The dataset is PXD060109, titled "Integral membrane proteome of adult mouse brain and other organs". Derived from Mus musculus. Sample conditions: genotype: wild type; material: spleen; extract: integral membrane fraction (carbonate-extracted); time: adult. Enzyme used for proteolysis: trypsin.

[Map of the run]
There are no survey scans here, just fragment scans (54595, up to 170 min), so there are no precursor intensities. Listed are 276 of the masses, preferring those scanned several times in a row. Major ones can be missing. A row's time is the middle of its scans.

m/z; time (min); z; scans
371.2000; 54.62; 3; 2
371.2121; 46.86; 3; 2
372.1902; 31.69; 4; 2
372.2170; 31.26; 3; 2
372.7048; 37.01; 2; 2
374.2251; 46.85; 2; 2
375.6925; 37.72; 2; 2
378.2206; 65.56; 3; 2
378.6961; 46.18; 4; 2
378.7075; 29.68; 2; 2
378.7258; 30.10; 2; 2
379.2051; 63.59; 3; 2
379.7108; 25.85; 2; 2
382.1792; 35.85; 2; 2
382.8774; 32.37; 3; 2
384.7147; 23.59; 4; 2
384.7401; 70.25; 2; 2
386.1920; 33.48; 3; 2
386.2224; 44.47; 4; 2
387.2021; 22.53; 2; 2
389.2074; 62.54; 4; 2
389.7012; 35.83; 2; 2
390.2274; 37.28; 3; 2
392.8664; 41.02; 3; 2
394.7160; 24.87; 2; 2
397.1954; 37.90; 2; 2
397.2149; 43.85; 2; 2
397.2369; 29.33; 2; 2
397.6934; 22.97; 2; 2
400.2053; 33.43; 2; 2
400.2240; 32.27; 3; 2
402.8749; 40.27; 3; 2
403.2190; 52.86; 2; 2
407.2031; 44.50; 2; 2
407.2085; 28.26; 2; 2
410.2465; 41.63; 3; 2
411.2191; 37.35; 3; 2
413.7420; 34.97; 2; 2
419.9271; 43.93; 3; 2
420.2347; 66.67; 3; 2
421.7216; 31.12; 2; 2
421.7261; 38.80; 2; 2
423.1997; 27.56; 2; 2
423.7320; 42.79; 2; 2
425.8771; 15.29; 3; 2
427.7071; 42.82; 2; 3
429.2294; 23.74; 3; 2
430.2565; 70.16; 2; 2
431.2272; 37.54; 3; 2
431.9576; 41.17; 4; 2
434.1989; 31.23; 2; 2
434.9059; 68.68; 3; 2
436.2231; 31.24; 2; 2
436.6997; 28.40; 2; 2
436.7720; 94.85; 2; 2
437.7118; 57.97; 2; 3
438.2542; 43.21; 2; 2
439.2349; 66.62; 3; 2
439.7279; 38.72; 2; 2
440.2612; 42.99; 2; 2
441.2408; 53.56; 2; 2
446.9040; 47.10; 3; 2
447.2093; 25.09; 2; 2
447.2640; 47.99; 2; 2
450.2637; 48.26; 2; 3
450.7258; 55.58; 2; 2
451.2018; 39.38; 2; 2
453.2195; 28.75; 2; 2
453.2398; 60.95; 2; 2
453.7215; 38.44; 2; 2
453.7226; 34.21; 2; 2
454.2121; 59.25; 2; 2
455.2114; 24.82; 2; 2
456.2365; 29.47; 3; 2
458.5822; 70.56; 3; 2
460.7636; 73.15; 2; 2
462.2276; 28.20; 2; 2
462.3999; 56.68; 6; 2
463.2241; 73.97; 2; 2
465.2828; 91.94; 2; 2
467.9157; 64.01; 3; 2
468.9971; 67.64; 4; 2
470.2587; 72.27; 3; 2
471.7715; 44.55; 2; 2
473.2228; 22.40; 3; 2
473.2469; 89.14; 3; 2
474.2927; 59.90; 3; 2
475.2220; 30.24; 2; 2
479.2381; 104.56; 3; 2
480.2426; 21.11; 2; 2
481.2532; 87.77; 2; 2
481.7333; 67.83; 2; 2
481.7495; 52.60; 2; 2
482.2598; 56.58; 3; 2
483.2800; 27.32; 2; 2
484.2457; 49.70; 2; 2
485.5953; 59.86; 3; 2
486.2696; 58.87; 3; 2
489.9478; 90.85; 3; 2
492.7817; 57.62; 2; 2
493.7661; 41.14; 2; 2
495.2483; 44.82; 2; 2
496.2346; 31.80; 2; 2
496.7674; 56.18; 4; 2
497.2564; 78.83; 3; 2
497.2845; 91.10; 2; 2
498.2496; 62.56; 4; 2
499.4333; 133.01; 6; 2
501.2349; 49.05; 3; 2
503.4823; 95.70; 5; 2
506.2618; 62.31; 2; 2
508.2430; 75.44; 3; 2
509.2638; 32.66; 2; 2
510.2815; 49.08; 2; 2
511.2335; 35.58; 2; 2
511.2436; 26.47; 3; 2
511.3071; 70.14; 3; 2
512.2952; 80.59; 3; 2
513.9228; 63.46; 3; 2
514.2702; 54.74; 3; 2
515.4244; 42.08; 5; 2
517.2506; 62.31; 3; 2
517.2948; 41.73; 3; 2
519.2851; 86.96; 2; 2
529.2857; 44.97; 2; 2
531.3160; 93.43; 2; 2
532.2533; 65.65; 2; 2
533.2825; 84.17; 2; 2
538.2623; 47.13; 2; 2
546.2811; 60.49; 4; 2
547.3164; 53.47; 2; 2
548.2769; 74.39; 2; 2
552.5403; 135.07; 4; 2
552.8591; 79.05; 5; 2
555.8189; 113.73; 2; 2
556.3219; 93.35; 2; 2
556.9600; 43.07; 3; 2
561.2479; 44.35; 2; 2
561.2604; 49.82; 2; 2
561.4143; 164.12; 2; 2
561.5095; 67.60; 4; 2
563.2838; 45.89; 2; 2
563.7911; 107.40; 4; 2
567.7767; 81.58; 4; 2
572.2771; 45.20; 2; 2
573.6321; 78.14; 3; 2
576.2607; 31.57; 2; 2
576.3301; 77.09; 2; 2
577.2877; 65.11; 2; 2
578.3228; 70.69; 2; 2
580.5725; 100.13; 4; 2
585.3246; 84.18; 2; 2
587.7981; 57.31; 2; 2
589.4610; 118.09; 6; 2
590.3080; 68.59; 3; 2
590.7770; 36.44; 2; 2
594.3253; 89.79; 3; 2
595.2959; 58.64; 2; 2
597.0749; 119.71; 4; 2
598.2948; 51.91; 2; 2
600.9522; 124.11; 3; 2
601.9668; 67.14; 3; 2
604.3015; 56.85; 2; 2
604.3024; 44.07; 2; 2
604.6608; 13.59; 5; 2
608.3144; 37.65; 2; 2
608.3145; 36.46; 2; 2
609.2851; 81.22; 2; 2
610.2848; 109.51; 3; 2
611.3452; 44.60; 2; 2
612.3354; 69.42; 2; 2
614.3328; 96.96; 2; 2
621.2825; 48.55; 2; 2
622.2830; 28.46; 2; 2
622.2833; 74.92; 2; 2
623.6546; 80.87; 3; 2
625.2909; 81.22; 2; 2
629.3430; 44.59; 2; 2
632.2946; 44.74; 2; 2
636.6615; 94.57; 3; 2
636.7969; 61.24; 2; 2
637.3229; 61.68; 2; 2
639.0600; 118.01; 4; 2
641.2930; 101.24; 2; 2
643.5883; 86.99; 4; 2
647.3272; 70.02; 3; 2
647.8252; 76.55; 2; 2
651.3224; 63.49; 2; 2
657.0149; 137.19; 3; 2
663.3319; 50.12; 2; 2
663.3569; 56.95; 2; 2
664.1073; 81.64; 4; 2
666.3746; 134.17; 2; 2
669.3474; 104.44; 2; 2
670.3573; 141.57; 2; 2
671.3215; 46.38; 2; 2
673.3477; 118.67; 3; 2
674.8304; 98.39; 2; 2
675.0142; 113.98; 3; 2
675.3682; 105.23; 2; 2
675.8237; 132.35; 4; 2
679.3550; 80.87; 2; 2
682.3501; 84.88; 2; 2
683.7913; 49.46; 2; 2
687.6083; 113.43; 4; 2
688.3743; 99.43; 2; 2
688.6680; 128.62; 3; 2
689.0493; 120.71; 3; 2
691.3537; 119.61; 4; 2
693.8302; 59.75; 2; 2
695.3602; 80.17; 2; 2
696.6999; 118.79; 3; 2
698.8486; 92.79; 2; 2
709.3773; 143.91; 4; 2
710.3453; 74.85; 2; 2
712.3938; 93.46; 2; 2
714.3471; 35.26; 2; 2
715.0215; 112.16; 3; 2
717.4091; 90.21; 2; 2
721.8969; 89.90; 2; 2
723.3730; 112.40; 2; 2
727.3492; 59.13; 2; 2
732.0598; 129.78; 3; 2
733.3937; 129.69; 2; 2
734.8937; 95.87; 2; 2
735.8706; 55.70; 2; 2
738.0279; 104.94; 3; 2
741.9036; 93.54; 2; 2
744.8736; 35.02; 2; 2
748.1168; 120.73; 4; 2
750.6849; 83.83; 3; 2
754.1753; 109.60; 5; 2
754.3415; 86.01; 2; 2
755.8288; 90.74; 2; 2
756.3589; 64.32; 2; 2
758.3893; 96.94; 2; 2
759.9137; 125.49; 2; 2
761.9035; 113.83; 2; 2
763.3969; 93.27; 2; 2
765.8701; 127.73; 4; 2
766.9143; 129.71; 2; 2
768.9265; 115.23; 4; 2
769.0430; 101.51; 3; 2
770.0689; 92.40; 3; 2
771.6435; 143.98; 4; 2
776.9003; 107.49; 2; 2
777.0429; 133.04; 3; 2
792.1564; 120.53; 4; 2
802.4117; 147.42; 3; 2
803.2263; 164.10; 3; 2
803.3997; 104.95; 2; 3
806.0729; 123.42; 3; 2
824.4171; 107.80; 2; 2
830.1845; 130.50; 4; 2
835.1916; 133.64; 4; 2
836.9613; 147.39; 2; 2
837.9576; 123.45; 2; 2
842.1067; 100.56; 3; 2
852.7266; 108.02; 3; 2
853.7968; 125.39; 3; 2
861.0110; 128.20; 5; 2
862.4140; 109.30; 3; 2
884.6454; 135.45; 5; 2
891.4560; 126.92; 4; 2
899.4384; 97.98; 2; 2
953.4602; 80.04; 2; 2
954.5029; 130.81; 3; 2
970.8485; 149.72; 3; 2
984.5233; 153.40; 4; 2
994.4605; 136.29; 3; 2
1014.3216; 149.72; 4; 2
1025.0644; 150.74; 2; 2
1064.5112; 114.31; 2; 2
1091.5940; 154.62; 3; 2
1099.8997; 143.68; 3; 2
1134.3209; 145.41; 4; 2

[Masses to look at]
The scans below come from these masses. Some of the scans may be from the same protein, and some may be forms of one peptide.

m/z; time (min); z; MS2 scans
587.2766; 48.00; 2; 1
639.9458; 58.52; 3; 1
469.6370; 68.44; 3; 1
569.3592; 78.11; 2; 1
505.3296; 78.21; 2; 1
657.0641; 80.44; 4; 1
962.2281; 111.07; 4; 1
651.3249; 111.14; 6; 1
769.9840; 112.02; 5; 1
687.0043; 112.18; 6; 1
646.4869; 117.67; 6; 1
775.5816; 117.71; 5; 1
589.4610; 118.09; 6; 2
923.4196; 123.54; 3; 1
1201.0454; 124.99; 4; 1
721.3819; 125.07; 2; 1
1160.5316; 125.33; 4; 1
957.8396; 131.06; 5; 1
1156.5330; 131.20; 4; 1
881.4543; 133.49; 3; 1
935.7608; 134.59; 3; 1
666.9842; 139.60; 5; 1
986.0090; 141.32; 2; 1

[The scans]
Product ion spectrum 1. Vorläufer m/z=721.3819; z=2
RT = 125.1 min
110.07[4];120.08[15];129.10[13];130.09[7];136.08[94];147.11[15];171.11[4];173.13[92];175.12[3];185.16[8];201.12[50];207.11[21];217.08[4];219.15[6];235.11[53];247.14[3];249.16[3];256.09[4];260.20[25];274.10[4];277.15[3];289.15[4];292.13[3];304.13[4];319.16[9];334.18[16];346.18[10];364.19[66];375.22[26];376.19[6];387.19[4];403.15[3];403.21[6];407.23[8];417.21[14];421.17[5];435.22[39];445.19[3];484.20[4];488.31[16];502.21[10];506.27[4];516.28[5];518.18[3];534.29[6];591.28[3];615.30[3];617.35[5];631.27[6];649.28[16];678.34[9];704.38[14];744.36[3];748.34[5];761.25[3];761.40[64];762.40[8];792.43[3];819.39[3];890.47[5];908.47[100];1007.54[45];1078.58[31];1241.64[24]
Top hit: SIYAVFGSEIDLK, confident, 99%
Protein: Platelet glycoprotein 4 (Cd36, Q08857)
Peaks accounted for: 120.08 [imm. F]; 129.10 [y1-H2O+]; 130.09 [y1-NH3+]; 136.08 [imm. Y]; 147.11 [y1+]; 171.11 [int(AV)]; 173.13 [a2+]; 201.12 [b2+]; 207.11 [int(YA-CO)]; 217.08 [int(SE)]; 219.15 [int(VF-CO)]; 235.11 [int(YA)]; 247.14 [int(VF)]; 249.16 [int(IY-CO)]; 256.09 [int(GSE-H2O)]; 260.20 [y2+]; 274.10 [int(GSE)]; 277.15 [int(IY)]; 292.13 [int(FGS)]; 334.18 [int(YAV)]; 346.18 [b3-H2O+]; 364.19 [b3+]; 375.22 [y3+]; 387.19 [int(GSEI)]; 407.23 [a4+]; 417.21 [b4-H2O+]; 421.17 [int(FGSE)]; 435.22 [b4+]; 445.19 [int(SEID)]; 488.31 [y4+]; 516.28 [b5-H2O+]; 617.35 [y5+]; 704.38 [y6+]; 761.40 [y7+]; 908.47 [y8+]; 1007.54 [y9+]; 1078.58 [y10+]; 1241.64 [y11+]

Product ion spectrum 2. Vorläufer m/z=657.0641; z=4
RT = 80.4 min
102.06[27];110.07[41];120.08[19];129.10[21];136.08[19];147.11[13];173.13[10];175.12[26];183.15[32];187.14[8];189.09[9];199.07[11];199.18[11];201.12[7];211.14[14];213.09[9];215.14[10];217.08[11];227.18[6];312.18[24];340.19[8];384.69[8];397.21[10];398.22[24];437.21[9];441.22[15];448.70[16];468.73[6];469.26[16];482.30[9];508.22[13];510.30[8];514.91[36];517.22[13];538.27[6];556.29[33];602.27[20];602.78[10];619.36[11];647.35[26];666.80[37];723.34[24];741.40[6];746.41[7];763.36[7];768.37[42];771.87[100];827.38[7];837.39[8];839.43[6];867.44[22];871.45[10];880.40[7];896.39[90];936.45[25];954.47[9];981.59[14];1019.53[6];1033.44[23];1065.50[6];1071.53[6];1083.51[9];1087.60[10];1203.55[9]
Top hit: FLHASPDVSEPIEGLHPNEDEHR, confident, 99%
Protein: Platelet glycoprotein 4 (Cd36, Q08857)
Peaks accounted for: 102.06 [imm. E]; 110.07 [imm. H]; 120.08 [imm. F]; 175.12 [y1+]; 183.15 [int(PI-CO)]; 189.09 [int(SE-CO)]; 199.07 [int(SE-H2O)]; 211.14 [int(PI)]; 213.09 [int(PD)]; 217.08 [int(SE)]; 312.18 [y2+]; 340.19 [int(EPI)]; 384.69 [b7++]; 397.21 [int(PIEG)]; 398.22 [b3+]; 437.21 [int(EGLH)]; 441.22 [y3+]; 448.70 [y7++]; 468.73 [b9-H2O++]; 469.26 [b4+]; 508.22 [y8-H2O++]; 514.91 [y13+++]; 517.22 [y8++]; 538.27 [b5-H2O+]; 556.29 [b5+]; 602.27 [y10++]; 647.35 [int(PIEGLH)]; 666.80 [y11++]; 723.34 [y12++]; 763.36 [y13-NH3++]; 768.37 [b7+]; 771.87 [y13++]; 827.38 [y14-H2O++]; 867.44 [b8+]; 896.39 [y7+]; 936.45 [b9-H2O+]; 954.47 [b9+]; 1033.44 [y8+]; 1065.50 [b10-H2O+]; 1083.51 [b10+]; 1203.55 [y10+]

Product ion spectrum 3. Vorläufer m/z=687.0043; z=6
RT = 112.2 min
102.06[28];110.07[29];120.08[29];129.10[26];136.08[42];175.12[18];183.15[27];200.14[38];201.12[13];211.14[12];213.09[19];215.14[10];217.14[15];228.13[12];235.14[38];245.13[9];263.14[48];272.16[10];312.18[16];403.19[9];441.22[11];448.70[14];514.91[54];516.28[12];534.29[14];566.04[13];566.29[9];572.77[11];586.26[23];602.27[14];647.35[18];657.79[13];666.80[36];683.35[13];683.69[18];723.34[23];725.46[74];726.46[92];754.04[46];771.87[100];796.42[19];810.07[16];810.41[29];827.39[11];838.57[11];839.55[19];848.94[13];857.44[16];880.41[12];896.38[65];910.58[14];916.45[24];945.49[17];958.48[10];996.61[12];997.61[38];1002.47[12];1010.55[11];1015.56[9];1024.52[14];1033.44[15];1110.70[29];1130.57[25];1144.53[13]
Top hit: C[+39.9949]KEGKPVYISLPHFLHASPDVSEPIEGLHPNEDEHR, doubtful, 35% or anything else, leaning, 65%
Protein: Platelet glycoprotein 4 (Cd36, Q08857), if the peptide is right
Peaks accounted for: 102.06 [imm. E]; 110.07 [imm. H]; 120.08 [imm. F]; 136.08 [imm. Y]; 175.12 [y1+]; 183.15 [int(LP-CO)]; 201.12 [int(IS)]; 211.14 [int(LP)]; 213.09 [int(PD)]; 235.14 [int(VY-CO)]; 263.14 [int(VY)]; 441.22 [y3+]; 448.70 [y7++]; 514.91 [y13+++]; 586.26 [b5+]; 602.27 [y10++]; 647.35 [int(PIEGLH)]; 657.79 [y11-H2O++]; 666.80 [y11++]; 683.35 [b18+++]; 683.69 [b18+++ isotope]; 723.34 [y12++]; 754.04 [b20+++]; 771.87 [y13++]; 827.39 [y14-H2O++]; 896.38 [y7+]; 945.49 [b16++]; 1024.52 [b18++]; 1033.44 [y8+]; 1130.57 [b20++]

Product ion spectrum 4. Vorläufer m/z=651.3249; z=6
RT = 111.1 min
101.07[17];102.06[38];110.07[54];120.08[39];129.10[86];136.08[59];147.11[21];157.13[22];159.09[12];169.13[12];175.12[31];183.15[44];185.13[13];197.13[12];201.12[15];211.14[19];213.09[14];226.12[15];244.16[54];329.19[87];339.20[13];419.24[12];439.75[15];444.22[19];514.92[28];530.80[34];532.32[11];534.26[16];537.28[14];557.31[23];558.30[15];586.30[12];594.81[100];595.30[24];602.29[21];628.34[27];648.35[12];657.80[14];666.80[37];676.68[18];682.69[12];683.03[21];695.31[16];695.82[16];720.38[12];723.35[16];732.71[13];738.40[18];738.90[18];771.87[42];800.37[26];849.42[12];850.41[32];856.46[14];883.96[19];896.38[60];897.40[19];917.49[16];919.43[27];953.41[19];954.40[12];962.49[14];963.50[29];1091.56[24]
Top hit: EGKPVYISLPH[+57.0215]FLHASPDVSEPIEGLHPNEDEHR, doubtful, 15% or EGKPVYISLPHFLH[+57.0215]ASPDVSEPIEGLHPNEDEHR, doubtful, 15% or anything else, leaning, 70%
Positional isomers that this scan does not fully resolve.
Protein: Platelet glycoprotein 4 (Cd36, Q08857), if the peptide is right
Fragments explained for the leading candidate: 102.06 [a1+]; 110.07 [imm. H]; 120.08 [imm. F]; 136.08 [imm. Y]; 175.12 [y1+]; 514.92 [y13+++]; 602.29 [y10++]; 657.80 [y11-H2O++]; 666.80 [y11++]; 682.69 [b18+++]; 683.03 [b18+++ isotope]; 723.35 [y12++]; 771.87 [y13++]; 856.46 [b8-H2O+]; 896.38 [y7+]; 917.49 [b16++]

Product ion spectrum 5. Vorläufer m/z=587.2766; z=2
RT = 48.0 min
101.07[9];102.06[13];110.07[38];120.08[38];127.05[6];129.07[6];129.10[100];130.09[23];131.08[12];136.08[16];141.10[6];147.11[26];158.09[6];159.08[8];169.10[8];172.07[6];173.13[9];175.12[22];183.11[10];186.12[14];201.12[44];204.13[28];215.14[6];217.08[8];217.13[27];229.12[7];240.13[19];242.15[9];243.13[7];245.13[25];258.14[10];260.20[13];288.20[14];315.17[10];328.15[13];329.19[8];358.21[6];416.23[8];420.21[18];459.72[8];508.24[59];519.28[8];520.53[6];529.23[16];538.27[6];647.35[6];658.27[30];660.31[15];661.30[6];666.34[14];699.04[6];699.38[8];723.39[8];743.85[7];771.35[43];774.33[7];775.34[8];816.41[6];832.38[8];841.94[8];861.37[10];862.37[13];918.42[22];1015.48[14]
Top hit: not identified

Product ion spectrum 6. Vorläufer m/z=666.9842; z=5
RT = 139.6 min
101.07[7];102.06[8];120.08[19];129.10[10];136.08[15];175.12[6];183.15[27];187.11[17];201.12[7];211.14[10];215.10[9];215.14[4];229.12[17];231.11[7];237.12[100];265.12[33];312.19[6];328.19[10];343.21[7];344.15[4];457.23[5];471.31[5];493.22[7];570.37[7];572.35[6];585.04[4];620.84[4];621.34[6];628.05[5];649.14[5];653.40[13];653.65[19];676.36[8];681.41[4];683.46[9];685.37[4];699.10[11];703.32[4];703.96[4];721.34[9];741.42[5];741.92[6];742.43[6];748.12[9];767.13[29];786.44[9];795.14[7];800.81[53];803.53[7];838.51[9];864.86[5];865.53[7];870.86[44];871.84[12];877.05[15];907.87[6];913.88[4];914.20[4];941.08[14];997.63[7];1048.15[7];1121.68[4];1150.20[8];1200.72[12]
Top hit: TYLDVEPITGFTLQFAKRLQVNILVKPAR, confident, 99%
Protein: Platelet glycoprotein 4 (Cd36, Q08857)
Peaks accounted for: 101.07 [imm. Q]; 102.06 [imm. E]; 120.08 [imm. F]; 136.08 [imm. Y]; 175.12 [y1+]; 183.15 [int(PI-CO)]; 187.11 [int(DV-CO)]; 201.12 [int(LD-CO)]; 211.14 [int(PI)]; 215.10 [int(DV)]; 215.14 [int(IT)]; 229.12 [int(LD)]; 237.12 [a2+]; 265.12 [b2+]; 312.19 [int(PIT)]; 328.19 [int(LDV)]; 343.21 [y3+]; 344.15 [int(DVE)]; 457.23 [int(LDVE)]; 471.31 [y4+]; 493.22 [b4+]; 570.37 [y5+]; 585.04 [y15+++]; 683.46 [y6+]; 699.10 [y18+++]; 703.32 [b6-H2O+]; 703.96 [y12++]; 721.34 [b6+]; 748.12 [y19+++]; 767.13 [y20+++]; 800.81 [y21+++]; 803.53 [y14++]; 838.51 [y22+++]; 870.86 [y23+++]; 877.05 [y15++]; 913.88 [y24+++]; 941.08 [y16++]; 997.63 [y17++]; 1048.15 [y18++]; 1121.68 [y19++]; 1150.20 [y20++]; 1200.72 [y21++]

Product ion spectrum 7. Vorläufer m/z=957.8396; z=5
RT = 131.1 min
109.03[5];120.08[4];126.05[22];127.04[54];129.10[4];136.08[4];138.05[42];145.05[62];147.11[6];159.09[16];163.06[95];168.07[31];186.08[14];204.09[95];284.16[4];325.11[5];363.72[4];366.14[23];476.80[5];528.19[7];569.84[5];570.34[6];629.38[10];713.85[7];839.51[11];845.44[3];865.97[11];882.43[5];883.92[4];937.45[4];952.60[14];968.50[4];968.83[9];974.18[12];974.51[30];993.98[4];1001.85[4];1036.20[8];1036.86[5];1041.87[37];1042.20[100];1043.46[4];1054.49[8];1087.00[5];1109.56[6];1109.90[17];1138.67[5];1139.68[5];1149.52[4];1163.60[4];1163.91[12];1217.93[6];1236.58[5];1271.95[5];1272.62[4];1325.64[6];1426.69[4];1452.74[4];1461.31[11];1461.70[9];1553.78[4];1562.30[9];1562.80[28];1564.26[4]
Top hit: RPYIVPILWLN[+1864.6342]ETGTIGDEKAEMFK, fairly confident, 90%
Protein: Platelet glycoprotein 4 (Cd36, Q08857)
Peaks accounted for: 120.08 [imm. F]; 129.10 [y1-H2O+]; 136.08 [imm. Y]; 138.05 [ox HexNAc fragment]; 147.11 [y1+]; 159.09 [imm. W]; 168.07 [ox HexNAc-2H2O]; 186.08 [ox HexNAc-H2O]; 204.09 [ox HexNAc]; 363.72 [b6++]; 366.14 [ox HexHexNAc]; 476.80 [b8++]; 528.19 [ox Hex2HexNAc]; 569.84 [b9++]; 570.34 [b9++ isotope]; 629.38 [b5+]; 713.85 [y13++]; 839.51 [b7+]; 882.43 [y7+]; 952.60 [b8+]; 974.18 [Y0+++]; 974.51 [Y0+++ isotope]; 1041.87 [Y1+++]; 1042.20 [Y1+++ isotope]; 1054.49 [y9+]; 1109.56 [Y2+++]; 1109.90 [Y2+++ isotope]; 1138.67 [b9+]; 1139.68 [b9+ isotope]; 1163.60 [Y3+++]; 1325.64 [y12+]; 1426.69 [y13+]; 1562.30 [Y1++]; 1562.80 [Y1++ isotope]

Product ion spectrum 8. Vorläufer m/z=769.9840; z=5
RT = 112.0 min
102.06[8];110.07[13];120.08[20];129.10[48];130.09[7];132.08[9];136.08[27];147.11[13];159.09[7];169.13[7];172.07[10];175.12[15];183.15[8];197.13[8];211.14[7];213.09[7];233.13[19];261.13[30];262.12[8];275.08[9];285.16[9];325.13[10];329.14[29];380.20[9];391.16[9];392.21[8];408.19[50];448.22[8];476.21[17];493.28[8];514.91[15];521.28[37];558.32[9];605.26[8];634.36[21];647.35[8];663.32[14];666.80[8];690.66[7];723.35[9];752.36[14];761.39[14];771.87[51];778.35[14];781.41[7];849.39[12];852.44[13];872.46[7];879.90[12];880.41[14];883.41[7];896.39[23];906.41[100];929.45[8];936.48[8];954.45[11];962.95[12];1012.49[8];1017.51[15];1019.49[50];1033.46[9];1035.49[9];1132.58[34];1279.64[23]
Compared with scan 2, this peptide measures about 1220.66 Da heavier. The peaks in common include that scan's y1+, y7+, y8+, y11++, y12++, y13++ and y13+++.
Top hit: EGKPVYISLPHFLHASPDVSEPIEGLHPNEDEHR, fairly confident, 90%
Protein: Platelet glycoprotein 4 (Cd36, Q08857)
Peaks accounted for: 102.06 [a1+]; 110.07 [imm. H]; 120.08 [imm. F]; 136.08 [imm. Y]; 175.12 [y1+]; 391.16 [y6-H2O++]; 493.28 [b5-H2O+]; 514.91 [y13+++]; 647.35 [int(PIEGLH)]; 666.80 [y11++]; 690.66 [y18+++]; 723.35 [y12++]; 771.87 [y13++]; 879.90 [y15++]; 880.41 [y15++ isotope]; 896.39 [y7+]; 929.45 [y16++]; 1033.46 [y8+]; 1035.49 [y18++]

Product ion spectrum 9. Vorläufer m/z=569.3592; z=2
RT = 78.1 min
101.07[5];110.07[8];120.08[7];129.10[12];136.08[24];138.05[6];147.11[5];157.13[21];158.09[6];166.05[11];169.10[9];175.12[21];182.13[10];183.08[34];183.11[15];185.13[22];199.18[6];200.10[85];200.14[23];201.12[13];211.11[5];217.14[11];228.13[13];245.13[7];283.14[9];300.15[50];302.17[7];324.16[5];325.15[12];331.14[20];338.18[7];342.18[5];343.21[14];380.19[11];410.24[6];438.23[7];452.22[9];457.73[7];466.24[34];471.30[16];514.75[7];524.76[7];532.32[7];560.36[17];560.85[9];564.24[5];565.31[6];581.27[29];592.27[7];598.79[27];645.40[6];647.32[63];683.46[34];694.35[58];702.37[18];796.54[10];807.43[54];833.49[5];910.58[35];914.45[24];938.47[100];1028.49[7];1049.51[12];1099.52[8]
Relative to scan 6, this peptide measures about 2193.18 Da lighter. Recurring here: scan 6's y1+, y3+, y4+ and y6+.
Top hit: QVNILVKPAR, confident, 99%
Protein: Platelet glycoprotein 4 (Cd36, Q08857)
Peaks accounted for: 101.07 [a1+]; 158.09 [y1-NH3+]; 175.12 [y1+]; 200.14 [a2+]; 211.11 [b2-NH3+]; 228.13 [b2+]; 324.16 [b3-H2O+]; 325.15 [b3-NH3+]; 342.18 [b3+]; 343.21 [y3+]; 438.23 [b4-NH3+]; 471.30 [y4+]; 560.36 [precursor-H2O++]; 560.85 [precursor-NH3++]; 683.46 [y6+]; 796.54 [y7+]; 910.58 [y8+]

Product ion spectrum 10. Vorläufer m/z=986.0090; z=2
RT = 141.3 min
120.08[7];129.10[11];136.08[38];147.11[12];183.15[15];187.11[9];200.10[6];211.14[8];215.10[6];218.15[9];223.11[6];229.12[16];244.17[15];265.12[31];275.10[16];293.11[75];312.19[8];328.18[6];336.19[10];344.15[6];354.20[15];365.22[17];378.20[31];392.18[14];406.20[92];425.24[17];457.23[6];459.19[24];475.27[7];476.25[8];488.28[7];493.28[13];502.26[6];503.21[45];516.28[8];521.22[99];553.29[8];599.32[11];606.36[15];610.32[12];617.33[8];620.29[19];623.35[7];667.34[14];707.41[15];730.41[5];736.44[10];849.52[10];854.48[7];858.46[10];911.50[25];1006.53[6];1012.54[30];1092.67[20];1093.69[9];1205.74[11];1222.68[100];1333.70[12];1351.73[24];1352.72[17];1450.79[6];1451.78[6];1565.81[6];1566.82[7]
Top hit: [+27.9949]-TYLDVEPITGFTLQFAK, leaning, 80% or T[+27.9949]YLDVEPITGFTLQFAK, doubtful, 5%
Positional isomers that this scan does not fully resolve.
Protein: Platelet glycoprotein 4 (Cd36, Q08857)
Fragments explained for the leading candidate: 120.08 [imm. F]; 129.10 [y1-H2O+]; 136.08 [imm. Y]; 147.11 [y1+]; 183.15 [int(PI-CO)]; 187.11 [int(DV-CO)]; 211.14 [int(PI)]; 215.10 [int(DV)]; 218.15 [y2+]; 229.12 [int(LD)]; 265.12 [a2+]; 275.10 [b2-H2O+]; 293.11 [b2+]; 312.19 [int(PIT)]; 328.18 [int(LDV)]; 344.15 [int(DVE)]; 365.22 [y3+]; 378.20 [a3+]; 392.18 [int(YLD)]; 406.20 [b3+]; 457.23 [int(LDVE)]; 475.27 [y4-H2O+]; 476.25 [y4-NH3+]; 493.28 [y4+]; 503.21 [b4-H2O+]; 516.28 [int(PITGF)]; 521.22 [b4+]; 606.36 [y5+]; 617.33 [int(PITGFT)]; 620.29 [b5+]; 707.41 [y6+]; 854.48 [y7+]; 911.50 [y8+]; 1012.54 [y9+]; 1222.68 [y11+]; 1333.70 [y12-H2O+]; 1351.73 [y12+]; 1450.79 [y13+]; 1565.81 [y14+]; 1566.82 [y14+ isotope]

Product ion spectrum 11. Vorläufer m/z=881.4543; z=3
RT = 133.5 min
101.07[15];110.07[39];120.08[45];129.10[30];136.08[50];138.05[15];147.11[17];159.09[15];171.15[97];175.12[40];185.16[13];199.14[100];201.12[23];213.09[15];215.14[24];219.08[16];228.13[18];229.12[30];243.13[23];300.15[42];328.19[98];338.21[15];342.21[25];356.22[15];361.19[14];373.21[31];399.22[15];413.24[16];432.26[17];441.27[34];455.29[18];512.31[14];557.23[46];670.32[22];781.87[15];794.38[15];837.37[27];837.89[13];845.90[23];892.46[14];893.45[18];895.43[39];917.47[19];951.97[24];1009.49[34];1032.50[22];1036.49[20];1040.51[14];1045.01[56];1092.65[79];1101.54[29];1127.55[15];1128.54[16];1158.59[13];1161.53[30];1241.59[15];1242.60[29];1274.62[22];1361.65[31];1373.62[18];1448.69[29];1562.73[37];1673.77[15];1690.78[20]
Top hit: VVELLADIVQNSSLEDS[+27.9949]QIEKER, fairly confident, 85% or anything else, doubtful, 15%
Protein: Cytochrome b-c1 complex subunit 1, mitochondrial (Uqcrc1, Q9CZ13)
Peaks accounted for: 101.07 [imm. Q]; 171.15 [a2+]; 175.12 [y1+]; 199.14 [b2+]; 201.12 [int(SL)]; 215.14 [int(EL-CO)]; 228.13 [int(VQ)]; 229.12 [int(VE)]; 243.13 [int(EL)]; 300.15 [int(LAD)]; 328.19 [b3+]; 338.21 [int(ELL-H2O)]; 342.21 [int(VEL)]; 356.22 [int(ELL)]; 399.22 [int(ADIV)]; 413.24 [int(LLAD)]; 432.26 [y3+]; 441.27 [b4+]; 455.29 [int(VELL)]; 781.87 [y13++]; 845.90 [y14++]; 895.43 [y15++]; 917.47 [y7+]; 951.97 [y16++]; 1009.49 [y17++]; 1032.50 [y8+]; 1036.49 [y18-NH3++]; 1045.01 [y18++]; 1101.54 [y19++]; 1161.53 [y9+]; 1274.62 [y10+]; 1361.65 [y11+]; 1448.69 [y12+]; 1562.73 [y13+]; 1673.77 [y14-NH3+]; 1690.78 [y14+]

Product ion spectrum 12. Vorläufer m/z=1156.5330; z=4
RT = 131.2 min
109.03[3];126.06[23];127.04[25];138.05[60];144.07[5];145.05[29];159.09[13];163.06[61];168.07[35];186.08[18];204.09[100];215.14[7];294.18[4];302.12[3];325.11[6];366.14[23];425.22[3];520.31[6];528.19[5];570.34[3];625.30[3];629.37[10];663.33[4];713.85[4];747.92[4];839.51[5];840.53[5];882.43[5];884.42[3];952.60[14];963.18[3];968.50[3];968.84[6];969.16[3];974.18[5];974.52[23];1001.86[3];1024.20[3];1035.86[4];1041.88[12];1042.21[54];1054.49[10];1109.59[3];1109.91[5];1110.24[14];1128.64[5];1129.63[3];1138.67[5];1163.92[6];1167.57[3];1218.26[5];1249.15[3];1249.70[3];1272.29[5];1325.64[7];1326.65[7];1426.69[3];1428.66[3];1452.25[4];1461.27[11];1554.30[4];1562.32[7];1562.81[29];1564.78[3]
Top hit: RPYIVPILWLN[+1702.5813]ETGTIGDEKAEMFK, fairly confident, 90%
Protein: Platelet glycoprotein 4 (Cd36, Q08857)
Peaks accounted for: 138.05 [ox HexNAc fragment]; 144.07 [ox HexNAc fragment]; 159.09 [imm. W]; 168.07 [ox HexNAc-2H2O]; 186.08 [ox HexNAc-H2O]; 204.09 [ox HexNAc]; 215.14 [int(TI)]; 294.18 [y2+]; 366.14 [ox HexHexNAc]; 425.22 [y3+]; 528.19 [ox Hex2HexNAc]; 625.30 [y5+]; 629.37 [b5+]; 663.33 [y12++]; 713.85 [y13++]; 747.92 [b12++]; 839.51 [b7+]; 882.43 [y7+]; 952.60 [b8+]; 974.18 [Y0+++]; 1041.88 [Y1+++]; 1054.49 [y9+]; 1138.67 [b9+]; 1167.57 [y10+]; 1325.64 [y12+]; 1326.65 [y12+ isotope]; 1426.69 [y13+]; 1562.32 [Y1++]

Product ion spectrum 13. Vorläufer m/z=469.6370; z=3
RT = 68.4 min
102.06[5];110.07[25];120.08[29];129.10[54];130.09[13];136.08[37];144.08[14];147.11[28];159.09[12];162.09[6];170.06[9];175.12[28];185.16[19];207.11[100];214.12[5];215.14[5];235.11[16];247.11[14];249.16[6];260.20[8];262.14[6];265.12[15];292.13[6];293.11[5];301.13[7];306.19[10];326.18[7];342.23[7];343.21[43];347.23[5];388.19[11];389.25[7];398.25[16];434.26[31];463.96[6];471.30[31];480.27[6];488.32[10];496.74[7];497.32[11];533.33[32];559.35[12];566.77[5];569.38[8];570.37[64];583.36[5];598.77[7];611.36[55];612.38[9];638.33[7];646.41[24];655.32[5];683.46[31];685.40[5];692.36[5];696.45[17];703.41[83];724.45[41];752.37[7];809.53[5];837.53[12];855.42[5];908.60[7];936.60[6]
Compared with scan 9, this peptide measures about 269.19 Da heavier. Shared peaks include that scan's y1+, y3+, y4+ and y6+. Moved by the same mass: scan 9's b2+ to 497.32 (b4+ here), b3+ to 611.36 (b5+ here).
Top hit: RLQVNILVKPAR, confident, 99%
Protein: Platelet glycoprotein 4 (Cd36, Q08857)
Peaks accounted for: 175.12 [y1+]; 249.16 [b4++]; 306.19 [b5++]; 326.18 [y3-NH3+]; 342.23 [y6++]; 343.21 [y3+]; 398.25 [b3+]; 463.96 [precursor-NH3+++]; 471.30 [y4+]; 497.32 [b4+]; 570.37 [y5+]; 611.36 [b5+]; 683.46 [y6+]; 696.45 [a6+]; 724.45 [b6+]; 809.53 [a7+]; 837.53 [b7+]; 908.60 [a8+]; 936.60 [b8+]

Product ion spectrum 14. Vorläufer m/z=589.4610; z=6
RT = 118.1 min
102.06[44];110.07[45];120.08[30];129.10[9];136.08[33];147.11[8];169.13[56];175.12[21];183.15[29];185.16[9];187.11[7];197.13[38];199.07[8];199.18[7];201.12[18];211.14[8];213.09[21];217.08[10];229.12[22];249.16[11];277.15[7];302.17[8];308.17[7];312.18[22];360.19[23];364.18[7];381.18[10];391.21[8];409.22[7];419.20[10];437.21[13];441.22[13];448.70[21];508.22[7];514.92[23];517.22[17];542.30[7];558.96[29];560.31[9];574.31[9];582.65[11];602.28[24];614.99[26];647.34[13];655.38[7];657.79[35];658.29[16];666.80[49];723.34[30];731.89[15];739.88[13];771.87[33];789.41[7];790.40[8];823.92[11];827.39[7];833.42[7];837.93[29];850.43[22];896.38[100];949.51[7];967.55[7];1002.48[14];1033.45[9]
Compared with scan 8, this peptide measures about 314.16 Da lighter. Recurring here: that scan's y1+, y7+, y8+, y11++, y12++, y13++ and y13+++.
Top hit: PVYISLPHFLHASPDVSEPIEGLHPNEDEHR, fairly confident, 90%
Protein: Platelet glycoprotein 4 (Cd36, Q08857)
Peaks accounted for: 102.06 [imm. E]; 110.07 [imm. H]; 120.08 [imm. F]; 136.08 [imm. Y]; 169.13 [a2+]; 175.12 [y1+]; 183.15 [int(LP-CO)]; 187.11 [int(VS)]; 197.13 [b2+]; 199.07 [int(SE-H2O)]; 201.12 [int(IS)]; 211.14 [int(LP)]; 213.09 [int(PD)]; 217.08 [int(SE)]; 249.16 [int(YI-CO)]; 277.15 [int(YI)]; 308.17 [int(GLH)]; 312.18 [y2+]; 360.19 [b3+]; 364.18 [int(YIS)]; 409.22 [int(LHAS)]; 437.21 [int(EGLH)]; 441.22 [y3+]; 448.70 [y7++]; 508.22 [y8-H2O++]; 514.92 [y13+++]; 517.22 [y8++]; 542.30 [b5-H2O+]; 558.96 [b15+++]; 560.31 [b5+]; 602.28 [y10++]; 655.38 [b6-H2O+]; 657.79 [y11-H2O++]; 658.29 [y11-NH3++]; 666.80 [y11++]; 723.34 [y12++]; 731.89 [b13++]; 771.87 [y13++]; 827.39 [y14-H2O++]; 837.93 [b15++]; 896.38 [y7+]; 1033.45 [y8+]

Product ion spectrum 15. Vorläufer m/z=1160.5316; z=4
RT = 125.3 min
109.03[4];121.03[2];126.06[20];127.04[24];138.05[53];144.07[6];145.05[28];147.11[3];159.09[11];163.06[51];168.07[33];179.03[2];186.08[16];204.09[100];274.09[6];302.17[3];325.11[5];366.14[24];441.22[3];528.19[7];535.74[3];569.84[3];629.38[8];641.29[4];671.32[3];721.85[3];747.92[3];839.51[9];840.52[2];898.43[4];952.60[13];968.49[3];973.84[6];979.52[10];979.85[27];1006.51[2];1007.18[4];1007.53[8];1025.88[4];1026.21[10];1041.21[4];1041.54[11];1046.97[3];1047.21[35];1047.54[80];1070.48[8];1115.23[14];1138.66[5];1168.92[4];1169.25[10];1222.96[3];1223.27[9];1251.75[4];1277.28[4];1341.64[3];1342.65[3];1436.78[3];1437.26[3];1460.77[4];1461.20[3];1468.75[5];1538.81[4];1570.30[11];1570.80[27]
Top hit: RPYIVPILWLNETGTIGDEKAEM[+15.9949]FK with an N-glycan of about 1703 Da, composition not settled, fairly confident, 90%
Protein: Platelet glycoprotein 4 (Cd36, Q08857)
Peaks accounted for: 138.05 [ox HexNAc fragment]; 144.07 [ox HexNAc fragment]; 147.11 [y1+]; 159.09 [imm. W]; 168.07 [ox HexNAc-2H2O]; 186.08 [ox HexNAc-H2O]; 204.09 [ox HexNAc]; 366.14 [ox HexHexNAc]; 441.22 [y3+]; 528.19 [ox Hex2HexNAc]; 535.74 [y9++]; 569.84 [b9++]; 629.38 [b5+]; 641.29 [y5+]; 671.32 [y12++]; 721.85 [y13++]; 747.92 [b12++]; 839.51 [b7+]; 898.43 [y7+]; 952.60 [b8+]; 979.52 [Y0+++]; 979.85 [Y0+++ isotope]; 1047.21 [Y1+++]; 1047.54 [Y1+++ isotope]; 1070.48 [y9+]; 1138.66 [b9+]; 1168.92 [Y3+++]; 1169.25 [Y3+++ isotope]; 1251.75 [b10+]; 1341.64 [y12+]; 1342.65 [y12+ isotope]; 1468.75 [Y0++]; 1570.30 [Y1++]; 1570.80 [Y1++ isotope]

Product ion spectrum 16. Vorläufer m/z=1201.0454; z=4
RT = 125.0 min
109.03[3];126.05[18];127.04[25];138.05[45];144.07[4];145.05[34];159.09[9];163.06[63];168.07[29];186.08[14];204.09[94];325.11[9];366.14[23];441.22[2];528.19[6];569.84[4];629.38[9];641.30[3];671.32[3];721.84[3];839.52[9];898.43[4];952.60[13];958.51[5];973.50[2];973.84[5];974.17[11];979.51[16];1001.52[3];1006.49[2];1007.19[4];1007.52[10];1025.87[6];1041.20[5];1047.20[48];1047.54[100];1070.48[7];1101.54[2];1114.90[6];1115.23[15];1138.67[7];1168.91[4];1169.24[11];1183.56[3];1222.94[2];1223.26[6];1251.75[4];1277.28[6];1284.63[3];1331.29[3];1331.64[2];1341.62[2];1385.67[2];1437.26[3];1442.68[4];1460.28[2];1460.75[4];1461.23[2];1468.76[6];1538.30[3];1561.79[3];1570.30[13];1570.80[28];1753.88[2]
Top hit: RPYIVPILWLN[+1864.6342]ETGTIGDEKAEM[+15.9949]FK, fairly confident, 90%
Protein: Platelet glycoprotein 4 (Cd36, Q08857)
Peaks accounted for: 138.05 [ox HexNAc fragment]; 144.07 [ox HexNAc fragment]; 159.09 [imm. W]; 168.07 [ox HexNAc-2H2O]; 186.08 [ox HexNAc-H2O]; 204.09 [ox HexNAc]; 366.14 [ox HexHexNAc]; 441.22 [y3+]; 528.19 [ox Hex2HexNAc]; 569.84 [b9++]; 629.38 [b5+]; 641.30 [y5+]; 671.32 [y12++]; 721.84 [y13++]; 839.52 [b7+]; 898.43 [y7+]; 952.60 [b8+]; 979.51 [Y0+++]; 1047.20 [Y1+++]; 1047.54 [Y1+++ isotope]; 1070.48 [y9+]; 1114.90 [Y2+++]; 1115.23 [Y2+++ isotope]; 1138.67 [b9+]; 1168.91 [Y3+++]; 1169.24 [Y3+++ isotope]; 1183.56 [y10+]; 1222.94 [Y4+++]; 1251.75 [b10+]; 1284.63 [y11+]; 1341.62 [y12+]; 1442.68 [y13+]; 1468.76 [Y0++]; 1570.30 [Y1++]; 1570.80 [Y1++ isotope]

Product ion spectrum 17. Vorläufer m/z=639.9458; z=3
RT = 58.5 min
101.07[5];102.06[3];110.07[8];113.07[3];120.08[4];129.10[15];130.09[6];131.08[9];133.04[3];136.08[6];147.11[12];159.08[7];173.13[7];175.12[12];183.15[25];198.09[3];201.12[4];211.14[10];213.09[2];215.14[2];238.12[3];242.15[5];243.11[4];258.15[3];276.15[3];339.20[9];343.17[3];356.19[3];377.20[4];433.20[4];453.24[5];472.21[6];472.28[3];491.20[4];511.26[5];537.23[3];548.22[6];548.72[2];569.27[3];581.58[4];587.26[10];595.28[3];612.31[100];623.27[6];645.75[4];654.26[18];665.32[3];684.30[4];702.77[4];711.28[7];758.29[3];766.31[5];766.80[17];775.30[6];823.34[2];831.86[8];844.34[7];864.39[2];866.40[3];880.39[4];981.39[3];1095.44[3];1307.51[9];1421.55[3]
Top hit: ASPLQNPDNHC[+57.0215]FC[+57.0215]TEK, confident, 99%
Protein: Platelet glycoprotein 4 (Cd36, Q08857)
Peaks accounted for: 101.07 [imm. Q]; 102.06 [imm. E]; 110.07 [imm. H]; 120.08 [imm. F]; 129.10 [y1-H2O+]; 130.09 [y1-NH3+]; 131.08 [a2+]; 133.04 [imm. C(cam)]; 147.11 [y1+]; 159.08 [b2+]; 238.12 [b3-H2O+]; 258.15 [y2-H2O+]; 276.15 [y2+]; 339.20 [int(PLQ)]; 356.19 [int(LQN)]; 377.20 [y3+]; 453.24 [int(PLQN)]; 491.20 [y7++]; 537.23 [y4+]; 548.22 [y8++]; 587.26 [y14+++]; 645.75 [y10-NH3++]; 654.26 [y10++]; 684.30 [y5+]; 702.77 [y11-NH3++]; 711.28 [y11++]; 766.31 [y12-H2O++]; 766.80 [y12-NH3++]; 775.30 [y12++]; 823.34 [y13-NH3++]; 831.86 [y13++]; 844.34 [y6+]; 880.39 [y14++]; 981.39 [y7+]; 1095.44 [y8+]; 1307.51 [y10+]; 1421.55 [y11+]

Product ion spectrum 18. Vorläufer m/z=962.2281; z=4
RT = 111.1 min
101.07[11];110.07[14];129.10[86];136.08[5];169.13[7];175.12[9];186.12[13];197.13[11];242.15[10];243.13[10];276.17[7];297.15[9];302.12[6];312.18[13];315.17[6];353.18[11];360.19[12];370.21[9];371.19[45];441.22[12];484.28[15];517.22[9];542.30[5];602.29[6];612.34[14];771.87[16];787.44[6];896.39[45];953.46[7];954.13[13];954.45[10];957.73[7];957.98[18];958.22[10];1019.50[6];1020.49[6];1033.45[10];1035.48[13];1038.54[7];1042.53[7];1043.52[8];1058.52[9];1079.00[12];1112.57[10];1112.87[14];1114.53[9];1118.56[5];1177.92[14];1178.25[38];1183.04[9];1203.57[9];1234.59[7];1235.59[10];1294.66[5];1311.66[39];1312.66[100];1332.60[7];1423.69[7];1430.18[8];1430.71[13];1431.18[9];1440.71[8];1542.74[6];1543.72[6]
The same neutral mass as scan 8, at another charge. Recurring here: that scan's y1+, y7+, y8+, y13++ and y18++.
Top hit: EGKPVYISLPHFLHASPDVSEPIEGLHPNEDEHR, fairly confident, 90%
Protein: Platelet glycoprotein 4 (Cd36, Q08857)
Peaks accounted for: 110.07 [imm. H]; 136.08 [imm. Y]; 175.12 [y1+]; 297.15 [b3-H2O+]; 312.18 [y2+]; 315.17 [b3+]; 360.19 [int(PVY)]; 441.22 [y3+]; 517.22 [y8++]; 602.29 [y10++]; 771.87 [y13++]; 787.44 [b7+]; 896.39 [y7+]; 957.73 [precursor-H2O++++]; 957.98 [precursor-NH3++++]; 1020.49 [y27+++]; 1033.45 [y8+]; 1035.48 [y18++]; 1079.00 [y19++]; 1114.53 [y20++]; 1177.92 [y31+++]; 1178.25 [y31+++ isotope]; 1183.04 [y21++]; 1203.57 [y10+]; 1332.60 [y11+]; 1430.18 [y25++]; 1542.74 [y13+]

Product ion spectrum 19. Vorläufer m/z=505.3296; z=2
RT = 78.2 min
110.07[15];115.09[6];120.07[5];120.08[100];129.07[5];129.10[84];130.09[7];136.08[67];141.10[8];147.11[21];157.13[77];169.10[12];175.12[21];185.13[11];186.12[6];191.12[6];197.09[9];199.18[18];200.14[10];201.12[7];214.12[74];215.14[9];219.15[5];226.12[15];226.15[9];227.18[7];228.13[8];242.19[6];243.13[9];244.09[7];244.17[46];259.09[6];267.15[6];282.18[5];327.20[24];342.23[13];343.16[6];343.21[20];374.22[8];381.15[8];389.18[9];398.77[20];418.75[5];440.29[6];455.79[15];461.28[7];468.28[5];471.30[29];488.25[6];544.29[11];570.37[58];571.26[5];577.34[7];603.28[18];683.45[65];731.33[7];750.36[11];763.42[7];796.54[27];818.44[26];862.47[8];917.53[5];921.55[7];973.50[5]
Against scan 9, this peptide measures about 128.06 Da lighter. Recurring here: scan 9's y1+, y3+, y4+, y6+ and y7+. Moved by the same mass: that scan's b3+ to 214.12 (b2+ here).
Top hit: VNILVKPAR, confident, 99%
Protein: Platelet glycoprotein 4 (Cd36, Q08857)
Peaks accounted for: 175.12 [y1+]; 186.12 [a2+]; 197.09 [b2-NH3+]; 214.12 [b2+]; 327.20 [b3+]; 342.23 [y6++]; 343.21 [y3+]; 398.77 [y7++]; 440.29 [b4+]; 455.79 [y8++]; 471.30 [y4+]; 570.37 [y5+]; 683.45 [y6+]; 796.54 [y7+]

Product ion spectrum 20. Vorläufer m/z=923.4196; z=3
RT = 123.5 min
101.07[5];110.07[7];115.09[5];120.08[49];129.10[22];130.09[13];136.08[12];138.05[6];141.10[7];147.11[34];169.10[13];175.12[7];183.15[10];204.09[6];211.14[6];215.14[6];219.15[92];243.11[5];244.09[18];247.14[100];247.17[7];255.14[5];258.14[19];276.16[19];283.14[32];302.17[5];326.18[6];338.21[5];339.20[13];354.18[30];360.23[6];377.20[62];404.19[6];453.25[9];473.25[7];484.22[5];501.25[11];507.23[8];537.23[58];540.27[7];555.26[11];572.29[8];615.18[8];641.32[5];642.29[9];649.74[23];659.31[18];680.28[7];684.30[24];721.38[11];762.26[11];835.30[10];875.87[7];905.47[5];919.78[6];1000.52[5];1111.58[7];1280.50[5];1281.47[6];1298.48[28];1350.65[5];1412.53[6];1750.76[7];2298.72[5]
Top hit: FVLPANAFASPLQNPDNHC[+47.9847]FC[+57.0215]TEK, tentative, 40% or anything else, tentative, 60%
Protein: Platelet glycoprotein 4 (Cd36, Q08857), if the peptide is right
Peaks accounted for: 101.07 [imm. Q]; 110.07 [imm. H]; 120.08 [imm. F]; 129.10 [y1-H2O+]; 130.09 [y1-NH3+]; 141.10 [int(PA-CO)]; 147.11 [y1+]; 169.10 [int(PA)]; 183.15 [int(LP-CO)]; 211.14 [int(LP)]; 219.15 [a2+]; 243.11 [int(QN)]; 247.14 [b2+]; 258.14 [y2-H2O+]; 276.16 [y2+]; 283.14 [int(PAN)]; 339.20 [int(PLQ)]; 354.18 [int(PANA)]; 360.23 [b3+]; 377.20 [y3+]; 404.19 [int(ANAF)]; 453.25 [int(PLQN)]; 501.25 [int(PANAF)]; 537.23 [y4+]; 572.29 [int(PANAFA)]; 615.18 [int(PDNHC[+47.9847])]; 649.74 [y10++]; 684.30 [y5+]; 835.30 [y6+]; 875.87 [y14++]; 1000.52 [b10-H2O+]; 1298.48 [y10+]; 1412.53 [y11+]

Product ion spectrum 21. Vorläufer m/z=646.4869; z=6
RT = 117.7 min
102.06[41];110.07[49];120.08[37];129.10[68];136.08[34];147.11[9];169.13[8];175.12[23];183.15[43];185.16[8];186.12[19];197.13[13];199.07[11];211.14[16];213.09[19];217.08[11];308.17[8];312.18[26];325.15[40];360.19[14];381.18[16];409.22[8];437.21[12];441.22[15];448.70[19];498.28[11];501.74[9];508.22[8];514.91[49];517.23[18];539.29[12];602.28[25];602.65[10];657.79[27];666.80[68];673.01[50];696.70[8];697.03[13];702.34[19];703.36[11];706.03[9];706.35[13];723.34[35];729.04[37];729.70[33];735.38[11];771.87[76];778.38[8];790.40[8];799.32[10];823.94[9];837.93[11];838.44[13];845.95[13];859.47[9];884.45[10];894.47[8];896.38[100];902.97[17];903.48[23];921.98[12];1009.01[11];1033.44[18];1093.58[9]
Compared with scan 8, this peptide measures about 27.99 Da heavier. Shared peaks include that scan's y1+, y7+, y8+, y11++, y12++, y13++ and y13+++.
Top hit: [+27.9949]-EGKPVYISLPHFLHASPDVSEPIEGLHPNEDEHR, tentative, 55% or EGK[+27.9949]PVYISLPHFLHASPDVSEPIEGLHPNEDEHR, doubtful, 35%
Positional isomers that this scan does not fully resolve.
Protein: Platelet glycoprotein 4 (Cd36, Q08857)
Fragments explained for the leading candidate: 102.06 [imm. E]; 110.07 [imm. H]; 120.08 [imm. F]; 136.08 [imm. Y]; 169.13 [int(PV-CO)]; 175.12 [y1+]; 183.15 [int(LP-CO)]; 186.12 [int(GK)]; 197.13 [int(PV)]; 199.07 [int(SE-H2O)]; 211.14 [int(LP)]; 213.09 [int(PD)]; 217.08 [int(SE)]; 308.17 [int(GLH)]; 312.18 [y2+]; 325.15 [b3-H2O+]; 360.19 [int(PVY)]; 409.22 [int(LHAS)]; 437.21 [int(EGLH)]; 441.22 [y3+]; 448.70 [y7++]; 508.22 [y8-H2O++]; 514.91 [y13+++]; 517.23 [y8++]; 539.29 [b5+]; 602.28 [y10++]; 657.79 [y11-H2O++]; 666.80 [y11++]; 673.01 [b18+++]; 702.34 [b6+]; 706.03 [b19+++]; 723.34 [y12++]; 771.87 [y13++]; 799.32 [y6+]; 823.94 [b14++]; 884.45 [b8-H2O+]; 894.47 [b16-NH3++]; 896.38 [y7+]; 902.97 [b16++]; 903.48 [b16++ isotope]; 1009.01 [b18++]; 1033.44 [y8+]

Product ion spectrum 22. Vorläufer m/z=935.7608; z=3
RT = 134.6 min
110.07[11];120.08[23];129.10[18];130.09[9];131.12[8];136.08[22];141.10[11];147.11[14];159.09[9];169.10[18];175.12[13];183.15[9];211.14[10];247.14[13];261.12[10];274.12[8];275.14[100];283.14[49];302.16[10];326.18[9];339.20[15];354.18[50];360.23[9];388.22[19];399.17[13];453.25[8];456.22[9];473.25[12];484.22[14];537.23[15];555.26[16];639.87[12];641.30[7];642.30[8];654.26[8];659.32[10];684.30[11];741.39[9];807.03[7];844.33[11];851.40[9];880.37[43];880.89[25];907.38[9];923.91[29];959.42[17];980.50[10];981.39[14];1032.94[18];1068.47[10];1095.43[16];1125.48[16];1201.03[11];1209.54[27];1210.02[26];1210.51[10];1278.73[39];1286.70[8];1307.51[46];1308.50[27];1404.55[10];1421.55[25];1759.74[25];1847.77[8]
Against scan 17, this peptide measures about 887.45 Da heavier. The peaks in common include that scan's y5+, y6+, y7+, y8+, y10+, y10++, y11+ and y14++.
Top hit: [+27.9949]-FVLPANAFASPLQNPDNHC[+57.0215]FC[+57.0215]TEK, leaning, 80% or anything else, doubtful, 20%
Protein: Platelet glycoprotein 4 (Cd36, Q08857), if the peptide is right
Peaks accounted for: 110.07 [imm. H]; 120.08 [imm. F]; 129.10 [y1-H2O+]; 130.09 [y1-NH3+]; 141.10 [int(PA-CO)]; 147.11 [y1+]; 169.10 [int(PA)]; 183.15 [int(LP-CO)]; 211.14 [int(LP)]; 247.14 [a2+]; 275.14 [b2+]; 283.14 [int(PAN)]; 339.20 [int(PLQ)]; 354.18 [int(PANA)]; 360.23 [a3+]; 388.22 [b3+]; 453.25 [int(PLQN)]; 537.23 [y4+]; 654.26 [y10++]; 684.30 [y5+]; 741.39 [b7+]; 844.33 [y6+]; 880.37 [y14++]; 923.91 [y15++]; 959.42 [y16++]; 981.39 [y7+]; 1032.94 [y17++]; 1068.47 [y18++]; 1095.43 [y8+]; 1125.48 [y19++]; 1201.03 [y21-NH3++]; 1209.54 [y21++]; 1307.51 [y10+]; 1404.55 [y11-NH3+]; 1421.55 [y11+]; 1759.74 [y14+]

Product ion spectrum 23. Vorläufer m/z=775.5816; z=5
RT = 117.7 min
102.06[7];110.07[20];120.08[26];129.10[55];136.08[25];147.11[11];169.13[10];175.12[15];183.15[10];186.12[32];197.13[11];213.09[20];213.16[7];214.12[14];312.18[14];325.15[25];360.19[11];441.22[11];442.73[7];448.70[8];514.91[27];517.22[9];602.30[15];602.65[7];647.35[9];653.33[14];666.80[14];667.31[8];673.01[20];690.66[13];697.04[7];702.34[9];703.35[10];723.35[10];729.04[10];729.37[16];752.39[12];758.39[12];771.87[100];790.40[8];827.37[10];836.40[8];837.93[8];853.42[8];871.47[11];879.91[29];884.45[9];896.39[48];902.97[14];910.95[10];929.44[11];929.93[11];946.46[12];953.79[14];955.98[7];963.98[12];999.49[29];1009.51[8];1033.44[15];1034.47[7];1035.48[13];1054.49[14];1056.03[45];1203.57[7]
Top hit: [+27.9949]-EGKPVYISLPHFLHASPDVSEPIEGLHPNEDEHR, doubtful, 20% or EGK[+27.9949]PVYISLPHFLHASPDVSEPIEGLHPNEDEHR, doubtful, 15% or anything else, leaning, 65%
Positional isomers that this scan does not fully resolve.
Protein: Platelet glycoprotein 4 (Cd36, Q08857), if the peptide is right
Fragments explained for the leading candidate: 102.06 [imm. E]; 110.07 [imm. H]; 120.08 [imm. F]; 136.08 [imm. Y]; 169.13 [int(PV-CO)]; 175.12 [y1+]; 186.12 [int(GK)]; 197.13 [int(PV)]; 213.09 [int(PD)]; 325.15 [b3-H2O+]; 360.19 [int(PVY)]; 441.22 [y3+]; 442.73 [b8-H2O++]; 448.70 [y7++]; 514.91 [y13+++]; 517.22 [y8++]; 647.35 [int(PIEGLH)]; 666.80 [y11++]; 673.01 [b18+++]; 690.66 [y18+++]; 702.34 [b6+]; 723.35 [y12++]; 771.87 [y13++]; 827.37 [y14-H2O++]; 836.40 [y14++]; 879.91 [y15++]; 884.45 [b8-H2O+]; 896.39 [y7+]; 902.97 [b16++]; 929.44 [y16++]; 953.79 [y25+++]; 1033.44 [y8+]; 1035.48 [y18++]; 1203.57 [y10+]

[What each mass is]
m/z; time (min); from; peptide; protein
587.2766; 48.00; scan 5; unassigned; -
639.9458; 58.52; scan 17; ASPLQNPDNHC[+57.0215]FC[+57.0215]TEK; Cd36
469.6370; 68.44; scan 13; RLQVNILVKPAR; Cd36
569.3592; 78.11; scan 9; QVNILVKPAR; Cd36
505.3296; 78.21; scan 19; VNILVKPAR; Cd36
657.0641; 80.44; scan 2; FLHASPDVSEPIEGLHPNEDEHR; Cd36
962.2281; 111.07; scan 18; EGKPVYISLPHFLHASPDVSEPIEGLHPNEDEHR; Cd36
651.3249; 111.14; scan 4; EGKPVYISLPH[+57.0215]FLHASPDVSEPIEGLHPNEDEHR (only a guess); Cd36, if the peptide is right
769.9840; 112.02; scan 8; EGKPVYISLPHFLHASPDVSEPIEGLHPNEDEHR; Cd36
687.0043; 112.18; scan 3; C[+39.9949]KEGKPVYISLPHFLHASPDVSEPIEGLHPNEDEHR (only a guess); Cd36, if the peptide is right
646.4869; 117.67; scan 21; [+27.9949]-EGKPVYISLPHFLHASPDVSEPIEGLHPNEDEHR (site uncertain); Cd36
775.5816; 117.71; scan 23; [+27.9949]-EGKPVYISLPHFLHASPDVSEPIEGLHPNEDEHR (only a guess); Cd36, if the peptide is right
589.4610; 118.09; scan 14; PVYISLPHFLHASPDVSEPIEGLHPNEDEHR; Cd36
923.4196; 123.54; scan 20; FVLPANAFASPLQNPDNHC[+47.9847]FC[+57.0215]TEK (only a guess); Cd36, if the peptide is right
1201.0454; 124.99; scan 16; RPYIVPILWLN[+1864.6342]ETGTIGDEKAEM[+15.9949]FK; Cd36
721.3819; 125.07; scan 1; SIYAVFGSEIDLK; Cd36
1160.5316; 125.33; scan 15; RPYIVPILWLNETGTIGDEKAEM[+15.9949]FK plus an N-glycan near 1703 Da; its composition is open; Cd36
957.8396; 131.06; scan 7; RPYIVPILWLN[+1864.6342]ETGTIGDEKAEMFK; Cd36
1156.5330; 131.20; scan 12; RPYIVPILWLN[+1702.5813]ETGTIGDEKAEMFK; Cd36
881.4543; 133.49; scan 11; VVELLADIVQNSSLEDS[+27.9949]QIEKER; Uqcrc1
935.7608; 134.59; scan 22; [+27.9949]-FVLPANAFASPLQNPDNHC[+57.0215]FC[+57.0215]TEK (uncertain); Cd36, if the peptide is right
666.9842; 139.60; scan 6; TYLDVEPITGFTLQFAKRLQVNILVKPAR; Cd36
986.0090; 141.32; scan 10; [+27.9949]-TYLDVEPITGFTLQFAK (site uncertain); Cd36

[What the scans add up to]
- Scans 1, 2, 6, 7, 8, 9, 10, 12, 13, 14, 15, 16, 17, 18, 19 and 21: 11 peptides of Platelet glycoprotein 4 (Cd36, Q08857). These scans cover residues 274-286, 301-316, 335-397 and 407-431 of its 472 residues. Scans 3, 4, 20, 22 and 23 may belong here too.